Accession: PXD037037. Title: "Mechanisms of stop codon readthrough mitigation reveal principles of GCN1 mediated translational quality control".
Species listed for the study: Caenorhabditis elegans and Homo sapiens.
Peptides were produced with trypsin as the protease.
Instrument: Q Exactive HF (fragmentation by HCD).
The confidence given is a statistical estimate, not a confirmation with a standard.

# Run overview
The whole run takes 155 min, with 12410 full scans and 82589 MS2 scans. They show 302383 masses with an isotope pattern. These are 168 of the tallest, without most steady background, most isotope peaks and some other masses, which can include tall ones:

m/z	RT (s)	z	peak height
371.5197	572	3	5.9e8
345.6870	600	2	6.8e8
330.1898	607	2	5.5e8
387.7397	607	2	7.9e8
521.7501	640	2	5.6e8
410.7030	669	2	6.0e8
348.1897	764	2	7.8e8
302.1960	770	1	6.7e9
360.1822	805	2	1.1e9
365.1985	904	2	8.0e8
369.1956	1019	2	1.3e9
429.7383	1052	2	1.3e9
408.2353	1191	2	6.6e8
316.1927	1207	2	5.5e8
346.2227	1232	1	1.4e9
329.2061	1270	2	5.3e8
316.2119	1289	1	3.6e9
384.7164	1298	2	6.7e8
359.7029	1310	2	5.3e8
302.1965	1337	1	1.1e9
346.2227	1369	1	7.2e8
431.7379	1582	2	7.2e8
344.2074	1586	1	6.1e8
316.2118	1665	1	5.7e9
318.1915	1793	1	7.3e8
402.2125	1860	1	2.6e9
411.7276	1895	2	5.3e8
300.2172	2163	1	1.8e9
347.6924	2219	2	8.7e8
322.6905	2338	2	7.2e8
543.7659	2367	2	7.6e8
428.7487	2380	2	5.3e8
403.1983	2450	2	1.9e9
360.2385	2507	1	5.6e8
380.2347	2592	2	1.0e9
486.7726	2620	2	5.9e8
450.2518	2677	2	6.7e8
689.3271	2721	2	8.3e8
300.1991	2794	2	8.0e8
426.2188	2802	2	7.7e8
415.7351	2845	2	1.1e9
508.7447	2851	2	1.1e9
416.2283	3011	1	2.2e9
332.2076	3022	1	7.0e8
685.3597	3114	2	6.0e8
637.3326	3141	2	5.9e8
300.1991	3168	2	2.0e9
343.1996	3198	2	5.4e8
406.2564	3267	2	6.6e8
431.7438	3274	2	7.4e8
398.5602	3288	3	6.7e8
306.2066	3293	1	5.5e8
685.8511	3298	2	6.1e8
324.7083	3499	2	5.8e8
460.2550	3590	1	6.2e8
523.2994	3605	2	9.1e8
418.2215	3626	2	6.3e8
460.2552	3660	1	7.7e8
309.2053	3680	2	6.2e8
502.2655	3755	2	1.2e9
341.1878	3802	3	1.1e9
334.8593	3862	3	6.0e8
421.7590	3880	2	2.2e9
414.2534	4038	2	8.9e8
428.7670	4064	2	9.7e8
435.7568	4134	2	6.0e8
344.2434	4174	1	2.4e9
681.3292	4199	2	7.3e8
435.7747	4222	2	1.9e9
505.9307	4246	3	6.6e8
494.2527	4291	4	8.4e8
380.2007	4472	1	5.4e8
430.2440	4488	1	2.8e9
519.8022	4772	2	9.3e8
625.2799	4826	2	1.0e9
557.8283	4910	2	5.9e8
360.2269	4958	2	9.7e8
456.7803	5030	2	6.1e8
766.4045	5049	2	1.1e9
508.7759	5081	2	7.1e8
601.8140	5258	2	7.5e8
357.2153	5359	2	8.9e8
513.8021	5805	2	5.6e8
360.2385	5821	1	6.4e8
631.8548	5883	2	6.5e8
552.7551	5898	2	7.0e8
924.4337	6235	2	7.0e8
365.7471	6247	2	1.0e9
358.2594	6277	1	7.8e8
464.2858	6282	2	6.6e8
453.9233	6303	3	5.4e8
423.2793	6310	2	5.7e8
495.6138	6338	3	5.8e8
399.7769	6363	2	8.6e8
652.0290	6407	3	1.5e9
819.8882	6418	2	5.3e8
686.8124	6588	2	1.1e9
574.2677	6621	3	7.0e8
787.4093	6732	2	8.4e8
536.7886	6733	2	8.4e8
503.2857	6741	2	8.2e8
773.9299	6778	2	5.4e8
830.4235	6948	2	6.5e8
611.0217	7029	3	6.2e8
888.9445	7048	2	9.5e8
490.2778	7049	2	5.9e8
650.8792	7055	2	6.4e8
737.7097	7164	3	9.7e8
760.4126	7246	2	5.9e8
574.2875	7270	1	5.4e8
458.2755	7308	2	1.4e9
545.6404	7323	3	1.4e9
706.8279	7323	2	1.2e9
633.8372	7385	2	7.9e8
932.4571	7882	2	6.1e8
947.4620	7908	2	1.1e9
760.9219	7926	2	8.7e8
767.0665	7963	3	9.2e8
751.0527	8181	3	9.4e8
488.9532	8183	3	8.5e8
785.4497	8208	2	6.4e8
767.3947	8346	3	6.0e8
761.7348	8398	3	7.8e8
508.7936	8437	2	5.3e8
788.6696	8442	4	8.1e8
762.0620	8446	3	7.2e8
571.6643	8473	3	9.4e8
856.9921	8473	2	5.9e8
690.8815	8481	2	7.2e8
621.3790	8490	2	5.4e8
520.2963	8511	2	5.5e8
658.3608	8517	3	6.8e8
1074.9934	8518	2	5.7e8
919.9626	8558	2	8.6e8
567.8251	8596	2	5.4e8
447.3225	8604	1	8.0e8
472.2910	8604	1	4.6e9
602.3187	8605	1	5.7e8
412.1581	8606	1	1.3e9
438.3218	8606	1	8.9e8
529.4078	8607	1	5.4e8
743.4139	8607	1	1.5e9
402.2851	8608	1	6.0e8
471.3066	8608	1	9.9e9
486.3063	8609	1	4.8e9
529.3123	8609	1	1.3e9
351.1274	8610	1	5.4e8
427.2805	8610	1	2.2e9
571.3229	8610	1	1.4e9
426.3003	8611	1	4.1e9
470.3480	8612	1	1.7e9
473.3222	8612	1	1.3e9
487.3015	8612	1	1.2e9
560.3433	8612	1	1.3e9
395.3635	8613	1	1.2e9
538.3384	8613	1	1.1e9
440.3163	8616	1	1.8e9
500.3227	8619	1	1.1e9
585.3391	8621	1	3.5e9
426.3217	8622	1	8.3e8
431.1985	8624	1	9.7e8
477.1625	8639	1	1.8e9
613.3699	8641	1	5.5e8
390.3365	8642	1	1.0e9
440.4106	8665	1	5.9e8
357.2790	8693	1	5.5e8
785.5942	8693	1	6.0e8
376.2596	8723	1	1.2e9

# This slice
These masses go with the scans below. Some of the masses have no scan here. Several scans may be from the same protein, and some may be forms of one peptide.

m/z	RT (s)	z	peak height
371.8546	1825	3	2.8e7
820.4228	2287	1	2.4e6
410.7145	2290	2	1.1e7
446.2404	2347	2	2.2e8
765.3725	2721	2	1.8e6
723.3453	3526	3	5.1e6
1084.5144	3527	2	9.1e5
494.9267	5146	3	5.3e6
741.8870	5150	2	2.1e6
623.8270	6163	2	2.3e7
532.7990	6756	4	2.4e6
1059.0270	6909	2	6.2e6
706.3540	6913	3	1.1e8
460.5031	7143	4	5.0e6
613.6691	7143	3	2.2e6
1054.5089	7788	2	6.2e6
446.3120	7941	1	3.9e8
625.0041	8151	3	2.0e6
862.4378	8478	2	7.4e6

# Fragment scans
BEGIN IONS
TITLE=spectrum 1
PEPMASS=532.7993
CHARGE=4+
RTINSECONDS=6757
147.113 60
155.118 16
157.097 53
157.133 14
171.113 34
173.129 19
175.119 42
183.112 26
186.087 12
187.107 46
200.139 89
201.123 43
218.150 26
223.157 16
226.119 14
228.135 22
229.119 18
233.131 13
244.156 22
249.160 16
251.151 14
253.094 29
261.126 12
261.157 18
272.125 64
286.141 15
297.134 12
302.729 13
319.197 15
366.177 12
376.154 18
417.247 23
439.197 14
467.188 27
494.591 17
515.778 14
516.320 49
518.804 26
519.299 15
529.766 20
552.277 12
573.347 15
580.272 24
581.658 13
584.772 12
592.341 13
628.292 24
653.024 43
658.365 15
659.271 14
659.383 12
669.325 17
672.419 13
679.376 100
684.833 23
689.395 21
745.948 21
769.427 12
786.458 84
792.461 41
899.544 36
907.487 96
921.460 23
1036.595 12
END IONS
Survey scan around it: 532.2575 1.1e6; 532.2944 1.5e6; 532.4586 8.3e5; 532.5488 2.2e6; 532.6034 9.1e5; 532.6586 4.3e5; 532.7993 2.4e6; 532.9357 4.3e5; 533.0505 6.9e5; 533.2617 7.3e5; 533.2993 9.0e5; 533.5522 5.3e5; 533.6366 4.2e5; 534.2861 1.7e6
Top hit: GLDVDHLVIEHINVQRAAK as its M+1 isotope - 99%
Fragment annotation: [(200.14, "y2-H2O"), (786.46, "y7"), (147.11, "y1"), (653.02, "y17+++"), (201.12, "y2-NH3"), (899.54, "y8"), (171.11, "b2"), (467.19, "DVDH internal"), (218.15, "y2"), (518.80, "y9++"), (689.40, "y12++"), (745.95, "y13++"), (573.35, "y5"), (286.14, "b3"), (672.42, "y6"), (581.66, "y15+++"), (1036.60, "y9"), (769.43, "y7-NH3"), (366.18, "DHL internal")]

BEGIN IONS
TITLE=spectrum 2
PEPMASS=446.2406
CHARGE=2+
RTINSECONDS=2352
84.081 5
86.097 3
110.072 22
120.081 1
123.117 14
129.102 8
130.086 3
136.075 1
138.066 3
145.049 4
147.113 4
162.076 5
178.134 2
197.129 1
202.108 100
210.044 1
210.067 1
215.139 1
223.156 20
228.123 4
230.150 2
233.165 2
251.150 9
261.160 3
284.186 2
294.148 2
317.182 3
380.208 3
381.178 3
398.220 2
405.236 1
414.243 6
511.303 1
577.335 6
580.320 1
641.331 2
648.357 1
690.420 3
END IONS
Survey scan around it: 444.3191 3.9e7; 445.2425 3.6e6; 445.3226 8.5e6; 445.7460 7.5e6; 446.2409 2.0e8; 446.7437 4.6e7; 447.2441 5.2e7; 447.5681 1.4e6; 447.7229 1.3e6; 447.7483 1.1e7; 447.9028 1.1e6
Top hit: HIFLSM(+15.99)K - 90%
Fragment annotation: [(110.07, "H immonium"), (223.16, "a2"), (251.15, "b2"), (129.10, "y1-H2O"), (414.24, "parent-CH4SO++"), (577.34, "y5-CH4SO"), (84.08, "K-NH3 immonium"), (147.11, "y1"), (86.10, "L/I immonium"), (317.18, "y3-CH4SO"), (381.18, "y3"), (130.09, "y1-NH3"), (380.21, "b3-H2O"), (690.42, "y6-CH4SO"), (294.15, "y2"), (398.22, "b3"), (230.15, "y2-CH4SO"), (641.33, "y5"), (580.32, "b5-H2O"), (511.30, "b4"), (120.08, "F immonium")]

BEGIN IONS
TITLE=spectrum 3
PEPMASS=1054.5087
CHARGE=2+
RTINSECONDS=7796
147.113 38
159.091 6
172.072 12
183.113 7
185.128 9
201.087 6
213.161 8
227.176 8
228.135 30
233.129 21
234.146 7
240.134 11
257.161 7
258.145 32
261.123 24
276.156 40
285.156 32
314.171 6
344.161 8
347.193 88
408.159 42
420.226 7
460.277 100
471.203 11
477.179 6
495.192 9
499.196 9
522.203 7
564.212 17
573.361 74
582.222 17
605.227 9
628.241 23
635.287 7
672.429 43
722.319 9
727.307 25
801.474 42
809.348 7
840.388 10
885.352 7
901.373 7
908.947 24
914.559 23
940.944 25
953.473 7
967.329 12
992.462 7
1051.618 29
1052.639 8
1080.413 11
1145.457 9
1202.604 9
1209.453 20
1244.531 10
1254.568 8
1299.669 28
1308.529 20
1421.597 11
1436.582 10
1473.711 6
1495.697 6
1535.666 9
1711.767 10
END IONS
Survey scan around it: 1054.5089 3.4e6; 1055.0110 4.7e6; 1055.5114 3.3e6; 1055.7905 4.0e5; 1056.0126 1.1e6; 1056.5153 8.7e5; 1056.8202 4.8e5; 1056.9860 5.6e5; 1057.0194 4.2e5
Top hit: INPYM(+15.99)SSPC(+47.98)HIEVILAEK - 85%
Fragment annotation: [(460.28, "y4"), (347.19, "y3"), (573.36, "y5"), (672.43, "y6"), (801.47, "y7"), (408.16, "PYM(+15.99) internal"), (276.16, "y2"), (147.11, "y1"), (258.15, "y2-H2O"), (228.14, "b2"), (1051.62, "y9"), (1299.67, "y11"), (940.94, "y16++"), (727.31, "PC(+47.98)HIEV internal"), (908.95, "y16-CH4SO++"), (261.12, "PY internal"), (914.56, "y8"), (628.24, "PC(+47.98)HIE internal"), (233.13, "PY-CO internal"), (582.22, "PYM(+15.99)SS internal"), (1436.58, "b12"), (499.20, "PC(+47.98)HI internal"), (722.32, "b6"), (1535.67, "b13"), (185.13, "LA internal"), (1202.60, "y10"), (495.19, "PYM(+15.99)S internal"), (213.16, "VI internal"), (227.18, "IL internal"), (635.29, "b5"), (522.20, "NPYM(+15.99) internal"), (809.35, "b7"), (314.17, "LAE internal"), (201.09, "AE internal")]

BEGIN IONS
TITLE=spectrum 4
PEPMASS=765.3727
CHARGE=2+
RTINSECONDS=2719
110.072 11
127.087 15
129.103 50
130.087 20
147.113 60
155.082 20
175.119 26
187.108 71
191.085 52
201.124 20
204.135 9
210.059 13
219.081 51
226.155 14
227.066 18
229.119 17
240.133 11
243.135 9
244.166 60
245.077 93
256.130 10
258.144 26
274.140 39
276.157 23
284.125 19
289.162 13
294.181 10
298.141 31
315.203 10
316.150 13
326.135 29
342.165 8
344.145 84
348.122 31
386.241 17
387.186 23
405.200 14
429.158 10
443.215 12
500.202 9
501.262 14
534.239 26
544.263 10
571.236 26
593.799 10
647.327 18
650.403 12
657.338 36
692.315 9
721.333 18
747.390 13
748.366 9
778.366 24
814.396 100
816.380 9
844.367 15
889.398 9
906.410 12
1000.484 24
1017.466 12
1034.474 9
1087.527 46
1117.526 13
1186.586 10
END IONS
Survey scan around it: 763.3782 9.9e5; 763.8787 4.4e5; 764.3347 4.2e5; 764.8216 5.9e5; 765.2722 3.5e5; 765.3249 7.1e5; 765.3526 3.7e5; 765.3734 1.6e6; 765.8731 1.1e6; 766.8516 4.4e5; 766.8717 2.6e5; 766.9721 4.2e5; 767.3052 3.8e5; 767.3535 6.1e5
Top hit: EDVVSK(+58.01)PTDDAAPK - 75%
Fragment annotation: [(814.40, "y8"), (245.08, "b2"), (344.15, "b3"), (187.11, "VS internal"), (244.17, "y2"), (147.11, "y1"), (129.10, "y1-H2O"), (1087.53, "y10"), (274.14, "SK(+58.01) internal"), (326.14, "b3-H2O"), (571.24, "PTDDAA internal"), (1000.48, "y9"), (130.09, "y1-NH3"), (227.07, "b2-H2O"), (386.24, "y4"), (226.16, "y2-H2O"), (501.26, "y5"), (316.15, "a3"), (443.22, "b4"), (240.13, "AAP internal"), (315.20, "y3"), (544.26, "y10++"), (256.13, "SK(+58.01)-H2O internal"), (593.80, "y11++"), (1186.59, "y11"), (692.32, "b13++"), (500.20, "PTDDA internal")]

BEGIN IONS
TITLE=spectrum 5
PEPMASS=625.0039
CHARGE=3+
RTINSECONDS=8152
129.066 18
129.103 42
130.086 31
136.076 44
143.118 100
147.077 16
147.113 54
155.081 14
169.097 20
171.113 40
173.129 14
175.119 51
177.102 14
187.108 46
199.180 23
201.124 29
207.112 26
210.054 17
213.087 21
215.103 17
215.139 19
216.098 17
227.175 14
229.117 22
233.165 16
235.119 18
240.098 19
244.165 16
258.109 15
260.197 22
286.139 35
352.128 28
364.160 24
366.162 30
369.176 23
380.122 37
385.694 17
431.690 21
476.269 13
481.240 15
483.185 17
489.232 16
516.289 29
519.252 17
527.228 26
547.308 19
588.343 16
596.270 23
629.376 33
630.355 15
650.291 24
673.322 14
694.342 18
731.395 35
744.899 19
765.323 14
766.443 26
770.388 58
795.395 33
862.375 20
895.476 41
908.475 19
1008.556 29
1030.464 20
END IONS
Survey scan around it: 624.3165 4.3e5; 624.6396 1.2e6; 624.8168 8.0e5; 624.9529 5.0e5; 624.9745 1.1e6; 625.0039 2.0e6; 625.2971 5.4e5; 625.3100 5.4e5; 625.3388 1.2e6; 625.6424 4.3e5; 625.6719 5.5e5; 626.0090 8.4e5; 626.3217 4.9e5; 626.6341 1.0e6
Top hit: GLDVDH(+15.99)LVIEHINVQR - 70%
Fragment annotation: [(143.12, "a2"), (175.12, "y1"), (895.48, "y7"), (171.11, "b2"), (286.14, "b3"), (629.38, "y5"), (516.29, "y4"), (1008.56, "y8"), (744.90, "y12++"), (483.19, "DVDH(+15.99) internal"), (481.24, "VDH(+15.99)L internal")]

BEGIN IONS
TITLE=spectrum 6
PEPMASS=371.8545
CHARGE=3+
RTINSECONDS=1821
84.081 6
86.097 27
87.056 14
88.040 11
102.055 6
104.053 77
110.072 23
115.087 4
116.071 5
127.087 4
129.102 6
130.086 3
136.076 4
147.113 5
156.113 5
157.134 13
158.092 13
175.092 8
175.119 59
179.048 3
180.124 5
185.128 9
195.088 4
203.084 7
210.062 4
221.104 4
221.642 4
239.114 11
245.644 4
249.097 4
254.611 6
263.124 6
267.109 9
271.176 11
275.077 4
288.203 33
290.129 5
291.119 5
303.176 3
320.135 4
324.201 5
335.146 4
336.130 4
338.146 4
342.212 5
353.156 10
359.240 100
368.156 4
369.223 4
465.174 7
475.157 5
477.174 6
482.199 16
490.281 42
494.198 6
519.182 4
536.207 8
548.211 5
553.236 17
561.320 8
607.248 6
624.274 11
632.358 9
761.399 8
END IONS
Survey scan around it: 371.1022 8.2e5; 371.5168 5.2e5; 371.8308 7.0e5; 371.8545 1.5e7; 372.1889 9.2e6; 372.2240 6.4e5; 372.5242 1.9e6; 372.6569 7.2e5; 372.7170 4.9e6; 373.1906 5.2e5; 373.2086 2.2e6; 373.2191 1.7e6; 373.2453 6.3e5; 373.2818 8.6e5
Top hit: NTHEAAMALR - 99%
Fragment annotation: [(359.24, "y3"), (104.05, "M immonium"), (175.12, "y1"), (490.28, "y4"), (288.20, "y2"), (86.10, "L/I immonium"), (110.07, "H immonium"), (553.24, "b5"), (482.20, "b4"), (87.06, "a1"), (158.09, "y1-NH3"), (157.13, "AL-CO internal"), (624.27, "b6"), (239.11, "TH internal"), (271.18, "y2-NH3"), (353.16, "b3"), (185.13, "AL internal"), (267.11, "HE internal"), (632.36, "y6"), (536.21, "b5-NH3"), (561.32, "y5"), (761.40, "y7"), (203.08, "AM internal"), (465.17, "b4-NH3"), (607.25, "b6-NH3"), (102.06, "E immonium"), (342.21, "y3-NH3"), (180.12, "y3++"), (338.15, "HEA internal"), (245.64, "y4++"), (320.14, "HEA-H2O internal"), (335.15, "b3-H2O"), (368.16, "THE internal"), (249.10, "HE-H2O internal"), (336.13, "b3-NH3"), (221.10, "TH-H2O internal")]

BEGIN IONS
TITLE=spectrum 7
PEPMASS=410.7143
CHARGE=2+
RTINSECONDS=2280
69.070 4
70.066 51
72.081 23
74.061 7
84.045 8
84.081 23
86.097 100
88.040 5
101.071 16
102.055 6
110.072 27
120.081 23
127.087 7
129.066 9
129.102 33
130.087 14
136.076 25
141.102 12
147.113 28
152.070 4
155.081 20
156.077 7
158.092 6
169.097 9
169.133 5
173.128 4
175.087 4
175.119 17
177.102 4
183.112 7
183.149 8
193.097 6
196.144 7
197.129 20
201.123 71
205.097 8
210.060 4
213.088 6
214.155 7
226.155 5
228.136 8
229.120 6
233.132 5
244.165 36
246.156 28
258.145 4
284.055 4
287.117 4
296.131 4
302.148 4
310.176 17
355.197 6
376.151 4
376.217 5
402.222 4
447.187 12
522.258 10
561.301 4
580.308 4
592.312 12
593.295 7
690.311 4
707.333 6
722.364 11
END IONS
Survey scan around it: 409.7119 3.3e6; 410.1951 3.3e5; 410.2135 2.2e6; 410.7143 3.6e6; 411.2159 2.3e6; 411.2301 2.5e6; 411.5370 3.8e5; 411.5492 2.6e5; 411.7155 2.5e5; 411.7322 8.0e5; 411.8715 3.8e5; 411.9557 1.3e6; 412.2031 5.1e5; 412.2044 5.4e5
Top hit: INAPDYK - 90%
Fragment annotation: [(86.10, "L/I immonium"), (70.07, "P immonium"), (129.10, "y1-H2O"), (147.11, "y1"), (136.08, "Y immonium"), (84.08, "K-NH3 immonium"), (310.18, "y2"), (130.09, "y1-NH3"), (447.19, "APDY internal"), (522.26, "y4"), (228.14, "b2"), (593.30, "y5"), (707.33, "y6"), (88.04, "D immonium"), (690.31, "y6-NH3"), (376.15, "PDY internal")]

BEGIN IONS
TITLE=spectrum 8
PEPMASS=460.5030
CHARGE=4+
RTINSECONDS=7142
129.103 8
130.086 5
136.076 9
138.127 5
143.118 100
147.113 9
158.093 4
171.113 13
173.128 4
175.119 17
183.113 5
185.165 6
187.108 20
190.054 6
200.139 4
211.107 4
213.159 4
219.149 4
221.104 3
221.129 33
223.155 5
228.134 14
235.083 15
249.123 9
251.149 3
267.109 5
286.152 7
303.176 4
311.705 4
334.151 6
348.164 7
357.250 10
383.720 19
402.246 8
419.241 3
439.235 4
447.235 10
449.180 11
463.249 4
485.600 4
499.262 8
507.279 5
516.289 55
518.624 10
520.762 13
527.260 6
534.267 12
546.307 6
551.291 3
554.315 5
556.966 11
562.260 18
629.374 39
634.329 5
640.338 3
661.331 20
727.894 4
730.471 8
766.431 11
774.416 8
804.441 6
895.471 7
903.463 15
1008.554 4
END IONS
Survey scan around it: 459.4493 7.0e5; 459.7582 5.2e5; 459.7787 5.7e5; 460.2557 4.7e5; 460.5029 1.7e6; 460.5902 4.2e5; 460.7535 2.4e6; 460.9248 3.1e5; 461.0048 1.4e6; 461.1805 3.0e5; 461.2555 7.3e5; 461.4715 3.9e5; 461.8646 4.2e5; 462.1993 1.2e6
Top hit: GLDVD(-18.01)HLVIEHINVQR - 65%; else GLD(-18.01)VDHLVIEHINVQR - 20%
Fragment annotation, assuming the first: [(143.12, "a2"), (516.29, "y4"), (629.37, "y5"), (383.72, "y6++"), (175.12, "y1"), (235.08, "D(-18.01)H internal"), (228.13, "IN internal"), (171.11, "b2"), (766.43, "y6"), (556.97, "y14+++"), (449.18, "DVD(-18.01)H internal"), (518.62, "y13+++"), (447.24, "VD(-18.01)HL internal"), (402.25, "y3"), (499.26, "y4-NH3"), (286.15, "y2-NH3"), (895.47, "y7"), (348.16, "D(-18.01)HL internal"), (334.15, "VD(-18.01)H internal"), (185.17, "LV-CO internal"), (267.11, "EH internal"), (223.16, "HL-CO internal"), (554.32, "y9++"), (200.14, "IN-CO internal"), (485.60, "y12+++"), (213.16, "LV internal"), (158.09, "y1-NH3"), (303.18, "y2"), (1008.55, "y8"), (439.24, "y7-H2O++"), (727.89, "y12++"), (251.15, "HL internal")]

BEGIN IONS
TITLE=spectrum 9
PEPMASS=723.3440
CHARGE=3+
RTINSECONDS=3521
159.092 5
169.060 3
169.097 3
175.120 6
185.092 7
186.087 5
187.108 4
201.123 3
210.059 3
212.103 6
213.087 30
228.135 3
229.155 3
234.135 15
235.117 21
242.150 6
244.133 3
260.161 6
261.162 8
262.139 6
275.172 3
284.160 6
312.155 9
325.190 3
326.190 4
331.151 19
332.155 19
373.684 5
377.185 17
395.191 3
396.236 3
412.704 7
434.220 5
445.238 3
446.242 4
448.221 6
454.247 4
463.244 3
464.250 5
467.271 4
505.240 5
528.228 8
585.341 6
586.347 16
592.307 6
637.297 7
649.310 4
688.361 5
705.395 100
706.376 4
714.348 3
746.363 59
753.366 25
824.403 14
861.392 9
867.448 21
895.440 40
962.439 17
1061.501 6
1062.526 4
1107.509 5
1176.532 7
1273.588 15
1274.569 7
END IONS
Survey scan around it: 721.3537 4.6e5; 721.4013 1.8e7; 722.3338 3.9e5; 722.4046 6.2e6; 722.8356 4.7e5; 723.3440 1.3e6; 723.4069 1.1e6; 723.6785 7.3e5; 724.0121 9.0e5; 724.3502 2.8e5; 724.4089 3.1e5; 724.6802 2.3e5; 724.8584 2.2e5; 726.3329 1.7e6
Top hit: RPAAAGNDAAPDVTDPSQMQR - 99%
Fragment annotation: [(746.36, "y6"), (895.44, "b10"), (753.37, "b8"), (867.45, "a10"), (962.44, "y8"), (377.19, "b8++"), (1273.59, "y11"), (824.40, "b9"), (861.39, "y7"), (312.16, "PDV internal"), (528.23, "PDVTD internal"), (637.30, "y11++"), (1176.53, "y10"), (412.70, "b9++"), (1061.50, "y9"), (175.12, "y1"), (448.22, "b10++"), (373.68, "y6++"), (434.22, "y3"), (467.27, "b5"), (649.31, "y5"), (396.24, "b4")]

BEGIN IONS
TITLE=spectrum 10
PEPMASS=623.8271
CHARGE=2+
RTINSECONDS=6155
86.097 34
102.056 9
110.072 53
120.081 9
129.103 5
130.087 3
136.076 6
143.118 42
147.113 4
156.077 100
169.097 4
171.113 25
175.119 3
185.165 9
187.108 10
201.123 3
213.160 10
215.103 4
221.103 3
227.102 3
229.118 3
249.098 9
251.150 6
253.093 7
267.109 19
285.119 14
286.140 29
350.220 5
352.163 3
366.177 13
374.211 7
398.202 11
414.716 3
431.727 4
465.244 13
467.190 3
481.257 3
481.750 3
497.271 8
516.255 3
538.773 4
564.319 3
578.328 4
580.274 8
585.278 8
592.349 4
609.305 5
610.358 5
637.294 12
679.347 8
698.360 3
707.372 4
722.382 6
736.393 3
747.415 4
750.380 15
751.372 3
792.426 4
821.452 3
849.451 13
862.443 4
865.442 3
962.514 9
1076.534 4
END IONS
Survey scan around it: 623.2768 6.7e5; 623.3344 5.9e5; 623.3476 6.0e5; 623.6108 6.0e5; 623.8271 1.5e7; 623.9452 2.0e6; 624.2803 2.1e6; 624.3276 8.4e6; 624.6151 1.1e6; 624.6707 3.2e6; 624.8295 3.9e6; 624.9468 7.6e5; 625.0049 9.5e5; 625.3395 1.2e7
Top hit: GLDVDHLVIEH - 99%
Fragment annotation: [(156.08, "y1"), (110.07, "H immonium"), (143.12, "a2"), (86.10, "L/I immonium"), (286.14, "b3"), (171.11, "b2"), (267.11, "y2-H2O"), (750.38, "b7"), (285.12, "y2"), (366.18, "DHL internal"), (849.45, "b8"), (465.24, "VDHL internal"), (637.29, "b6"), (398.20, "y3"), (187.11, "DV-CO internal"), (213.16, "LV internal"), (185.17, "LV-CO internal"), (102.06, "E immonium"), (497.27, "y4"), (374.21, "y6++"), (253.09, "DH internal"), (251.15, "HL internal"), (722.38, "a7"), (350.22, "HLV internal"), (610.36, "y5"), (862.44, "y7"), (538.77, "y9++"), (1076.53, "y9"), (215.10, "DV internal"), (747.42, "y6"), (592.35, "y5-H2O"), (431.73, "y7++"), (467.19, "DVDH internal"), (229.12, "LD internal"), (352.16, "VDH internal"), (821.45, "a8"), (201.12, "LD-CO internal"), (481.26, "y8++")]

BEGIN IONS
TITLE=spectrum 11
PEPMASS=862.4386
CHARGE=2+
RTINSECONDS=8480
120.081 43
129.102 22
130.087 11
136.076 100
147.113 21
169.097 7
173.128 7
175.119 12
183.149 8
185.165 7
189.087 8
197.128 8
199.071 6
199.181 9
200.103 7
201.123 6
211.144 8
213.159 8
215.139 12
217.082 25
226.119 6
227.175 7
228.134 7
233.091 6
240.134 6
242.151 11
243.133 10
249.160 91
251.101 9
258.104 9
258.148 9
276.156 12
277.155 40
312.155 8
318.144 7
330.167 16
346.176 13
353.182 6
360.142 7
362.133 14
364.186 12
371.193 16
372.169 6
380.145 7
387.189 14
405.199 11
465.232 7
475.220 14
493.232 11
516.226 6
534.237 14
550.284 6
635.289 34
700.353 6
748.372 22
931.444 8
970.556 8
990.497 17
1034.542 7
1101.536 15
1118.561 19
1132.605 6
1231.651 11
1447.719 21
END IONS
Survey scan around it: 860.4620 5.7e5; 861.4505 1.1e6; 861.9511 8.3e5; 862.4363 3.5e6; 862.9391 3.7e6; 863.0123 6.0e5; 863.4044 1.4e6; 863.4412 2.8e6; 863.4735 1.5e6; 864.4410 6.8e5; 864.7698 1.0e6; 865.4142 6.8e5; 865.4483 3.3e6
Top hit: LYSEIQELLTEEEK - 99%
Fragment annotation: [(136.08, "Y immonium"), (249.16, "a2"), (277.16, "b2"), (635.29, "y5"), (217.08, "SE internal"), (129.10, "y1-H2O"), (748.37, "y6"), (147.11, "y1"), (1447.72, "y12"), (1118.56, "y9"), (990.50, "y8"), (330.17, "SEI internal"), (371.19, "EIQ internal"), (1101.54, "y9-NH3"), (387.19, "y3-H2O"), (362.13, "YSE-H2O internal"), (475.22, "b4-H2O"), (534.24, "y4"), (346.18, "b3-H2O"), (276.16, "y2"), (215.14, "LT internal"), (364.19, "b3"), (242.15, "IQ internal"), (130.09, "y1-NH3"), (1231.65, "y10"), (493.23, "b4"), (405.20, "y3"), (243.13, "EI internal"), (251.10, "YS internal"), (258.15, "y2-H2O"), (199.18, "LL-CO internal"), (197.13, "LT-H2O internal"), (312.16, "SEI-H2O internal"), (189.09, "SE-CO internal"), (227.18, "LL internal"), (360.14, "TEE internal"), (380.15, "YSE internal"), (465.23, "a4"), (516.23, "y4-H2O"), (199.07, "SE-H2O internal"), (233.09, "YS-H2O internal"), (353.18, "EIQ-H2O internal")]

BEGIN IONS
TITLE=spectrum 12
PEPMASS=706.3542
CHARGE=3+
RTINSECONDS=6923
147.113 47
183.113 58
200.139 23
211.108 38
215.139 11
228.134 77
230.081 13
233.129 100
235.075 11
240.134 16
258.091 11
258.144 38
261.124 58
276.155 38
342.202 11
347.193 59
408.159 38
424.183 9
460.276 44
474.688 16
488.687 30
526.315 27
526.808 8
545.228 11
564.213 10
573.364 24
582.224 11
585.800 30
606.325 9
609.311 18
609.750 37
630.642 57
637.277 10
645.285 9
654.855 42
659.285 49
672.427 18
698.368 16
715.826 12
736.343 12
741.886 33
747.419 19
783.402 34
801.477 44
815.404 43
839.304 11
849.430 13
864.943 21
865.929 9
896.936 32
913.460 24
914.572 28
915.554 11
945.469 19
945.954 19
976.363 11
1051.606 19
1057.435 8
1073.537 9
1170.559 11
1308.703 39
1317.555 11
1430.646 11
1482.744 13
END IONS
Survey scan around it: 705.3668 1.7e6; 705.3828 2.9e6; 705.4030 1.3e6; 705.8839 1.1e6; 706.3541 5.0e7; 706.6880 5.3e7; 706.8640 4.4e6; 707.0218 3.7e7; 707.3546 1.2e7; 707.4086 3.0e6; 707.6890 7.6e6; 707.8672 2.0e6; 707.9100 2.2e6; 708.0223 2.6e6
Compared with scan 3, the neutral mass is about 9.04 Da heavier. The peaks in common include that scan's y2, y3, y4, y5, y6, y7, y8 and y9. Shifted by that mass, divided by the ion's charge: scan 3's y11 to 1308.70, y16++ to 945.47.
Top hit: INPYM(+15.99)SSPC(+57.02)HIEVILAEK - 99%
Fragment annotation: [(233.13, "PY-CO internal"), (228.13, "b2"), (347.19, "y3"), (261.12, "PY internal"), (630.64, "y16+++"), (147.11, "y1"), (801.48, "y7"), (460.28, "y4"), (815.40, "y14++"), (654.86, "y11++"), (1308.70, "y11"), (258.14, "y2-H2O"), (211.11, "b2-NH3"), (408.16, "PYM(+15.99) internal"), (276.16, "y2"), (783.40, "y14-CH4SO++"), (741.89, "y13++"), (896.94, "y15++"), (914.57, "y8"), (526.32, "y9++"), (913.46, "y16-CH4SO++"), (573.36, "y5"), (200.14, "a2"), (945.47, "y16++"), (1051.61, "y9"), (672.43, "y6"), (698.37, "y12++"), (1482.74, "y13"), (736.34, "PC(+57.02)HIEV internal"), (258.09, "PC(+57.02) internal"), (582.22, "PYM(+15.99)SS internal"), (342.20, "IEV internal"), (235.08, "M(+15.99)S internal"), (637.28, "PC(+57.02)HIE internal"), (606.33, "y10++")]

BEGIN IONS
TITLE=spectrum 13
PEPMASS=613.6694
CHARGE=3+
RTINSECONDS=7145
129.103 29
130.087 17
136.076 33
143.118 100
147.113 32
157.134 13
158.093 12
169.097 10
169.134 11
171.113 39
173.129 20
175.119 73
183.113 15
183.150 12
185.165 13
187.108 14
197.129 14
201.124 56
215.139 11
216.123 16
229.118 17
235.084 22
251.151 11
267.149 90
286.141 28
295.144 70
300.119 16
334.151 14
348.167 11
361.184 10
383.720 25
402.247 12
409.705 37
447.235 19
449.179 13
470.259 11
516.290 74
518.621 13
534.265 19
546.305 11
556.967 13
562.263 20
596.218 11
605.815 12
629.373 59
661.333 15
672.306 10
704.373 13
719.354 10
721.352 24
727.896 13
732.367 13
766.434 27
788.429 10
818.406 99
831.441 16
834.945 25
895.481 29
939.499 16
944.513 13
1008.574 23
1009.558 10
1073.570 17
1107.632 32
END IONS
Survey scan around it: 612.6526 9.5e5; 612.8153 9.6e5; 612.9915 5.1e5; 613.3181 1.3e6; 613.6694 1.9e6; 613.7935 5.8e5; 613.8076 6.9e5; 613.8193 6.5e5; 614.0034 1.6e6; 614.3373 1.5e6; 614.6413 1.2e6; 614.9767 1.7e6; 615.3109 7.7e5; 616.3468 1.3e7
Relative to scan 10, this peptide measures about 592.35 Da heavier. The peaks in common include that scan's b2 and b3. Moved by the same mass, divided by the ion's charge: that scan's y7++ to 727.90 (y12++ here), y9++ to 834.95 (y14++ here).
Top hit: GLDVD(-18.01)HLVIEHINVQR - 85%
Fragment annotation: [(143.12, "a2"), (516.29, "y4"), (175.12, "y1"), (629.37, "y5"), (201.12, "LD-CO internal"), (171.11, "b2"), (1107.63, "y9"), (895.48, "y7"), (286.14, "b3"), (766.43, "y6"), (834.95, "y14++"), (383.72, "y6++"), (235.08, "D(-18.01)H internal"), (447.24, "VD(-18.01)HL internal"), (229.12, "LD internal"), (1073.57, "b10"), (831.44, "b8"), (334.15, "VD(-18.01)H internal"), (727.90, "y12++"), (944.51, "b9"), (732.37, "b7"), (449.18, "DVD(-18.01)H internal"), (518.62, "y13+++"), (556.97, "y14+++"), (704.37, "a7"), (605.82, "b11++"), (158.09, "y1-NH3"), (402.25, "y3"), (348.17, "D(-18.01)HL internal"), (251.15, "HL internal")]

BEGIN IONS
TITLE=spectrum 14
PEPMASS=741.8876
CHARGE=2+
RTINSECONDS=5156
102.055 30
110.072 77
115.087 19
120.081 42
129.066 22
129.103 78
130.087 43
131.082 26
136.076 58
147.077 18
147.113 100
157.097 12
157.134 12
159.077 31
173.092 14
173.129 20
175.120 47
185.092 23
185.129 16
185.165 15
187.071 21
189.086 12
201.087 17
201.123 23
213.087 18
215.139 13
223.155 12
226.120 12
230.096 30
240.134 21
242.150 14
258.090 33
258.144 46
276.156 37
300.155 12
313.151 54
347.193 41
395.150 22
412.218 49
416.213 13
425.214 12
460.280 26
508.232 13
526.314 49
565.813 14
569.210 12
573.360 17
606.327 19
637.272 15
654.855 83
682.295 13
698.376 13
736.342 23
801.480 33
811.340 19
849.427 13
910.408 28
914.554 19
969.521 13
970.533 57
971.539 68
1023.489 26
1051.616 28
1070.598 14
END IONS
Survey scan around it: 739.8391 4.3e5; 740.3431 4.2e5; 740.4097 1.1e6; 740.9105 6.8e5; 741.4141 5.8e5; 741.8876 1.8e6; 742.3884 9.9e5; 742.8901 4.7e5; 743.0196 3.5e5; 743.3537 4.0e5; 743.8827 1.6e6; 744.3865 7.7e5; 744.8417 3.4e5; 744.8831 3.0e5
Relative to scan 12, the neutral mass is about 634.28 Da lighter. Shared peaks include that scan's y5, y7, y8, y9, y9++, y10++, y11++ and y12++.
Top hit: SSPC(+57.02)HIEVILAEK - 99%
Fragment annotation: [(147.11, "y1"), (654.86, "y11++"), (129.10, "y1-H2O"), (110.07, "H immonium"), (526.31, "y9++"), (258.14, "y2-H2O"), (130.09, "y1-NH3"), (347.19, "y3"), (276.16, "y2"), (258.09, "PC(+57.02) internal"), (801.48, "y7"), (230.10, "PC(+57.02)-CO internal"), (102.06, "E immonium"), (910.41, "b8"), (1051.62, "y9"), (1023.49, "b9"), (460.28, "y4"), (736.34, "PC(+57.02)HIEV internal"), (185.09, "SP internal"), (395.15, "PC(+57.02)H internal"), (914.55, "y8"), (606.33, "y10++"), (811.34, "b7"), (147.08, "a2"), (573.36, "y5"), (201.09, "AE internal"), (185.13, "LA internal"), (173.09, "AE-CO internal"), (698.38, "y12++"), (682.30, "b6"), (508.23, "PC(+57.02)HI internal"), (569.21, "b5"), (157.13, "LA-CO internal"), (157.10, "SP-CO internal")]

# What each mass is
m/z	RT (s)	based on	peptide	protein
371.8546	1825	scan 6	NTHEAAMALR	rpl-17
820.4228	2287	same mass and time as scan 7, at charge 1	INAPDYK	tomm-20
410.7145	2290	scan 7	INAPDYK	tomm-20
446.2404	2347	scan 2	HIFLSM(+15.99)K	rpl-29
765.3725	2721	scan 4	EDVVSK(+58.01)PTDDAAPK (uncertain)	rpl-17, if the peptide is right
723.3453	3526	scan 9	RPAAAGNDAAPDVTDPSQMQR	tomm-20
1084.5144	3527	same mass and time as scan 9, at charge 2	RPAAAGNDAAPDVTDPSQMQR	tomm-20
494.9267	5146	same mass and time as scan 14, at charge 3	SSPC(+57.02)HIEVILAEK	rpl-17
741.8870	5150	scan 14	SSPC(+57.02)HIEVILAEK	rpl-17
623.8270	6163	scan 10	GLDVDHLVIEH	rpl-17
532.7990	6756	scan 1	GLDVDHLVIEHINVQRAAK as its M+1 isotope	rpl-17
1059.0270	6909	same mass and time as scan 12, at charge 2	INPYM(+15.99)SSPC(+57.02)HIEVILAEK	rpl-17
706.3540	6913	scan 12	INPYM(+15.99)SSPC(+57.02)HIEVILAEK	rpl-17
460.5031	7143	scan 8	GLDVD(-18.01)HLVIEHINVQR (site uncertain)	rpl-17
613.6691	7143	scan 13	GLDVD(-18.01)HLVIEHINVQR	rpl-17
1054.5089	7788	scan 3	INPYM(+15.99)SSPC(+47.98)HIEVILAEK	rpl-17
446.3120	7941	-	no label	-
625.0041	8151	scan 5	GLDVDH(+15.99)LVIEHINVQR (uncertain)	rpl-17, if the peptide is right
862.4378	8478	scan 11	LYSEIQELLTEEEK	ZK632.4

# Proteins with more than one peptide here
- Scans 1, 3, 6, 8, 10, 12, 13 and 14: 6 peptides of Large ribosomal subunit protein uL22 (rpl-17, Q9BL19). These scans cover residues 30-39, 108-126 and 138-155 of its 187 residues. Scans 4 and 5 may belong here too.
- Scans 7 and 9: 2 peptides of Mitochondrial import receptor subunit TOM20 homolog (tomm-20, Q19766). These scans cover residues 36-42 and 62-82 of its 188 residues.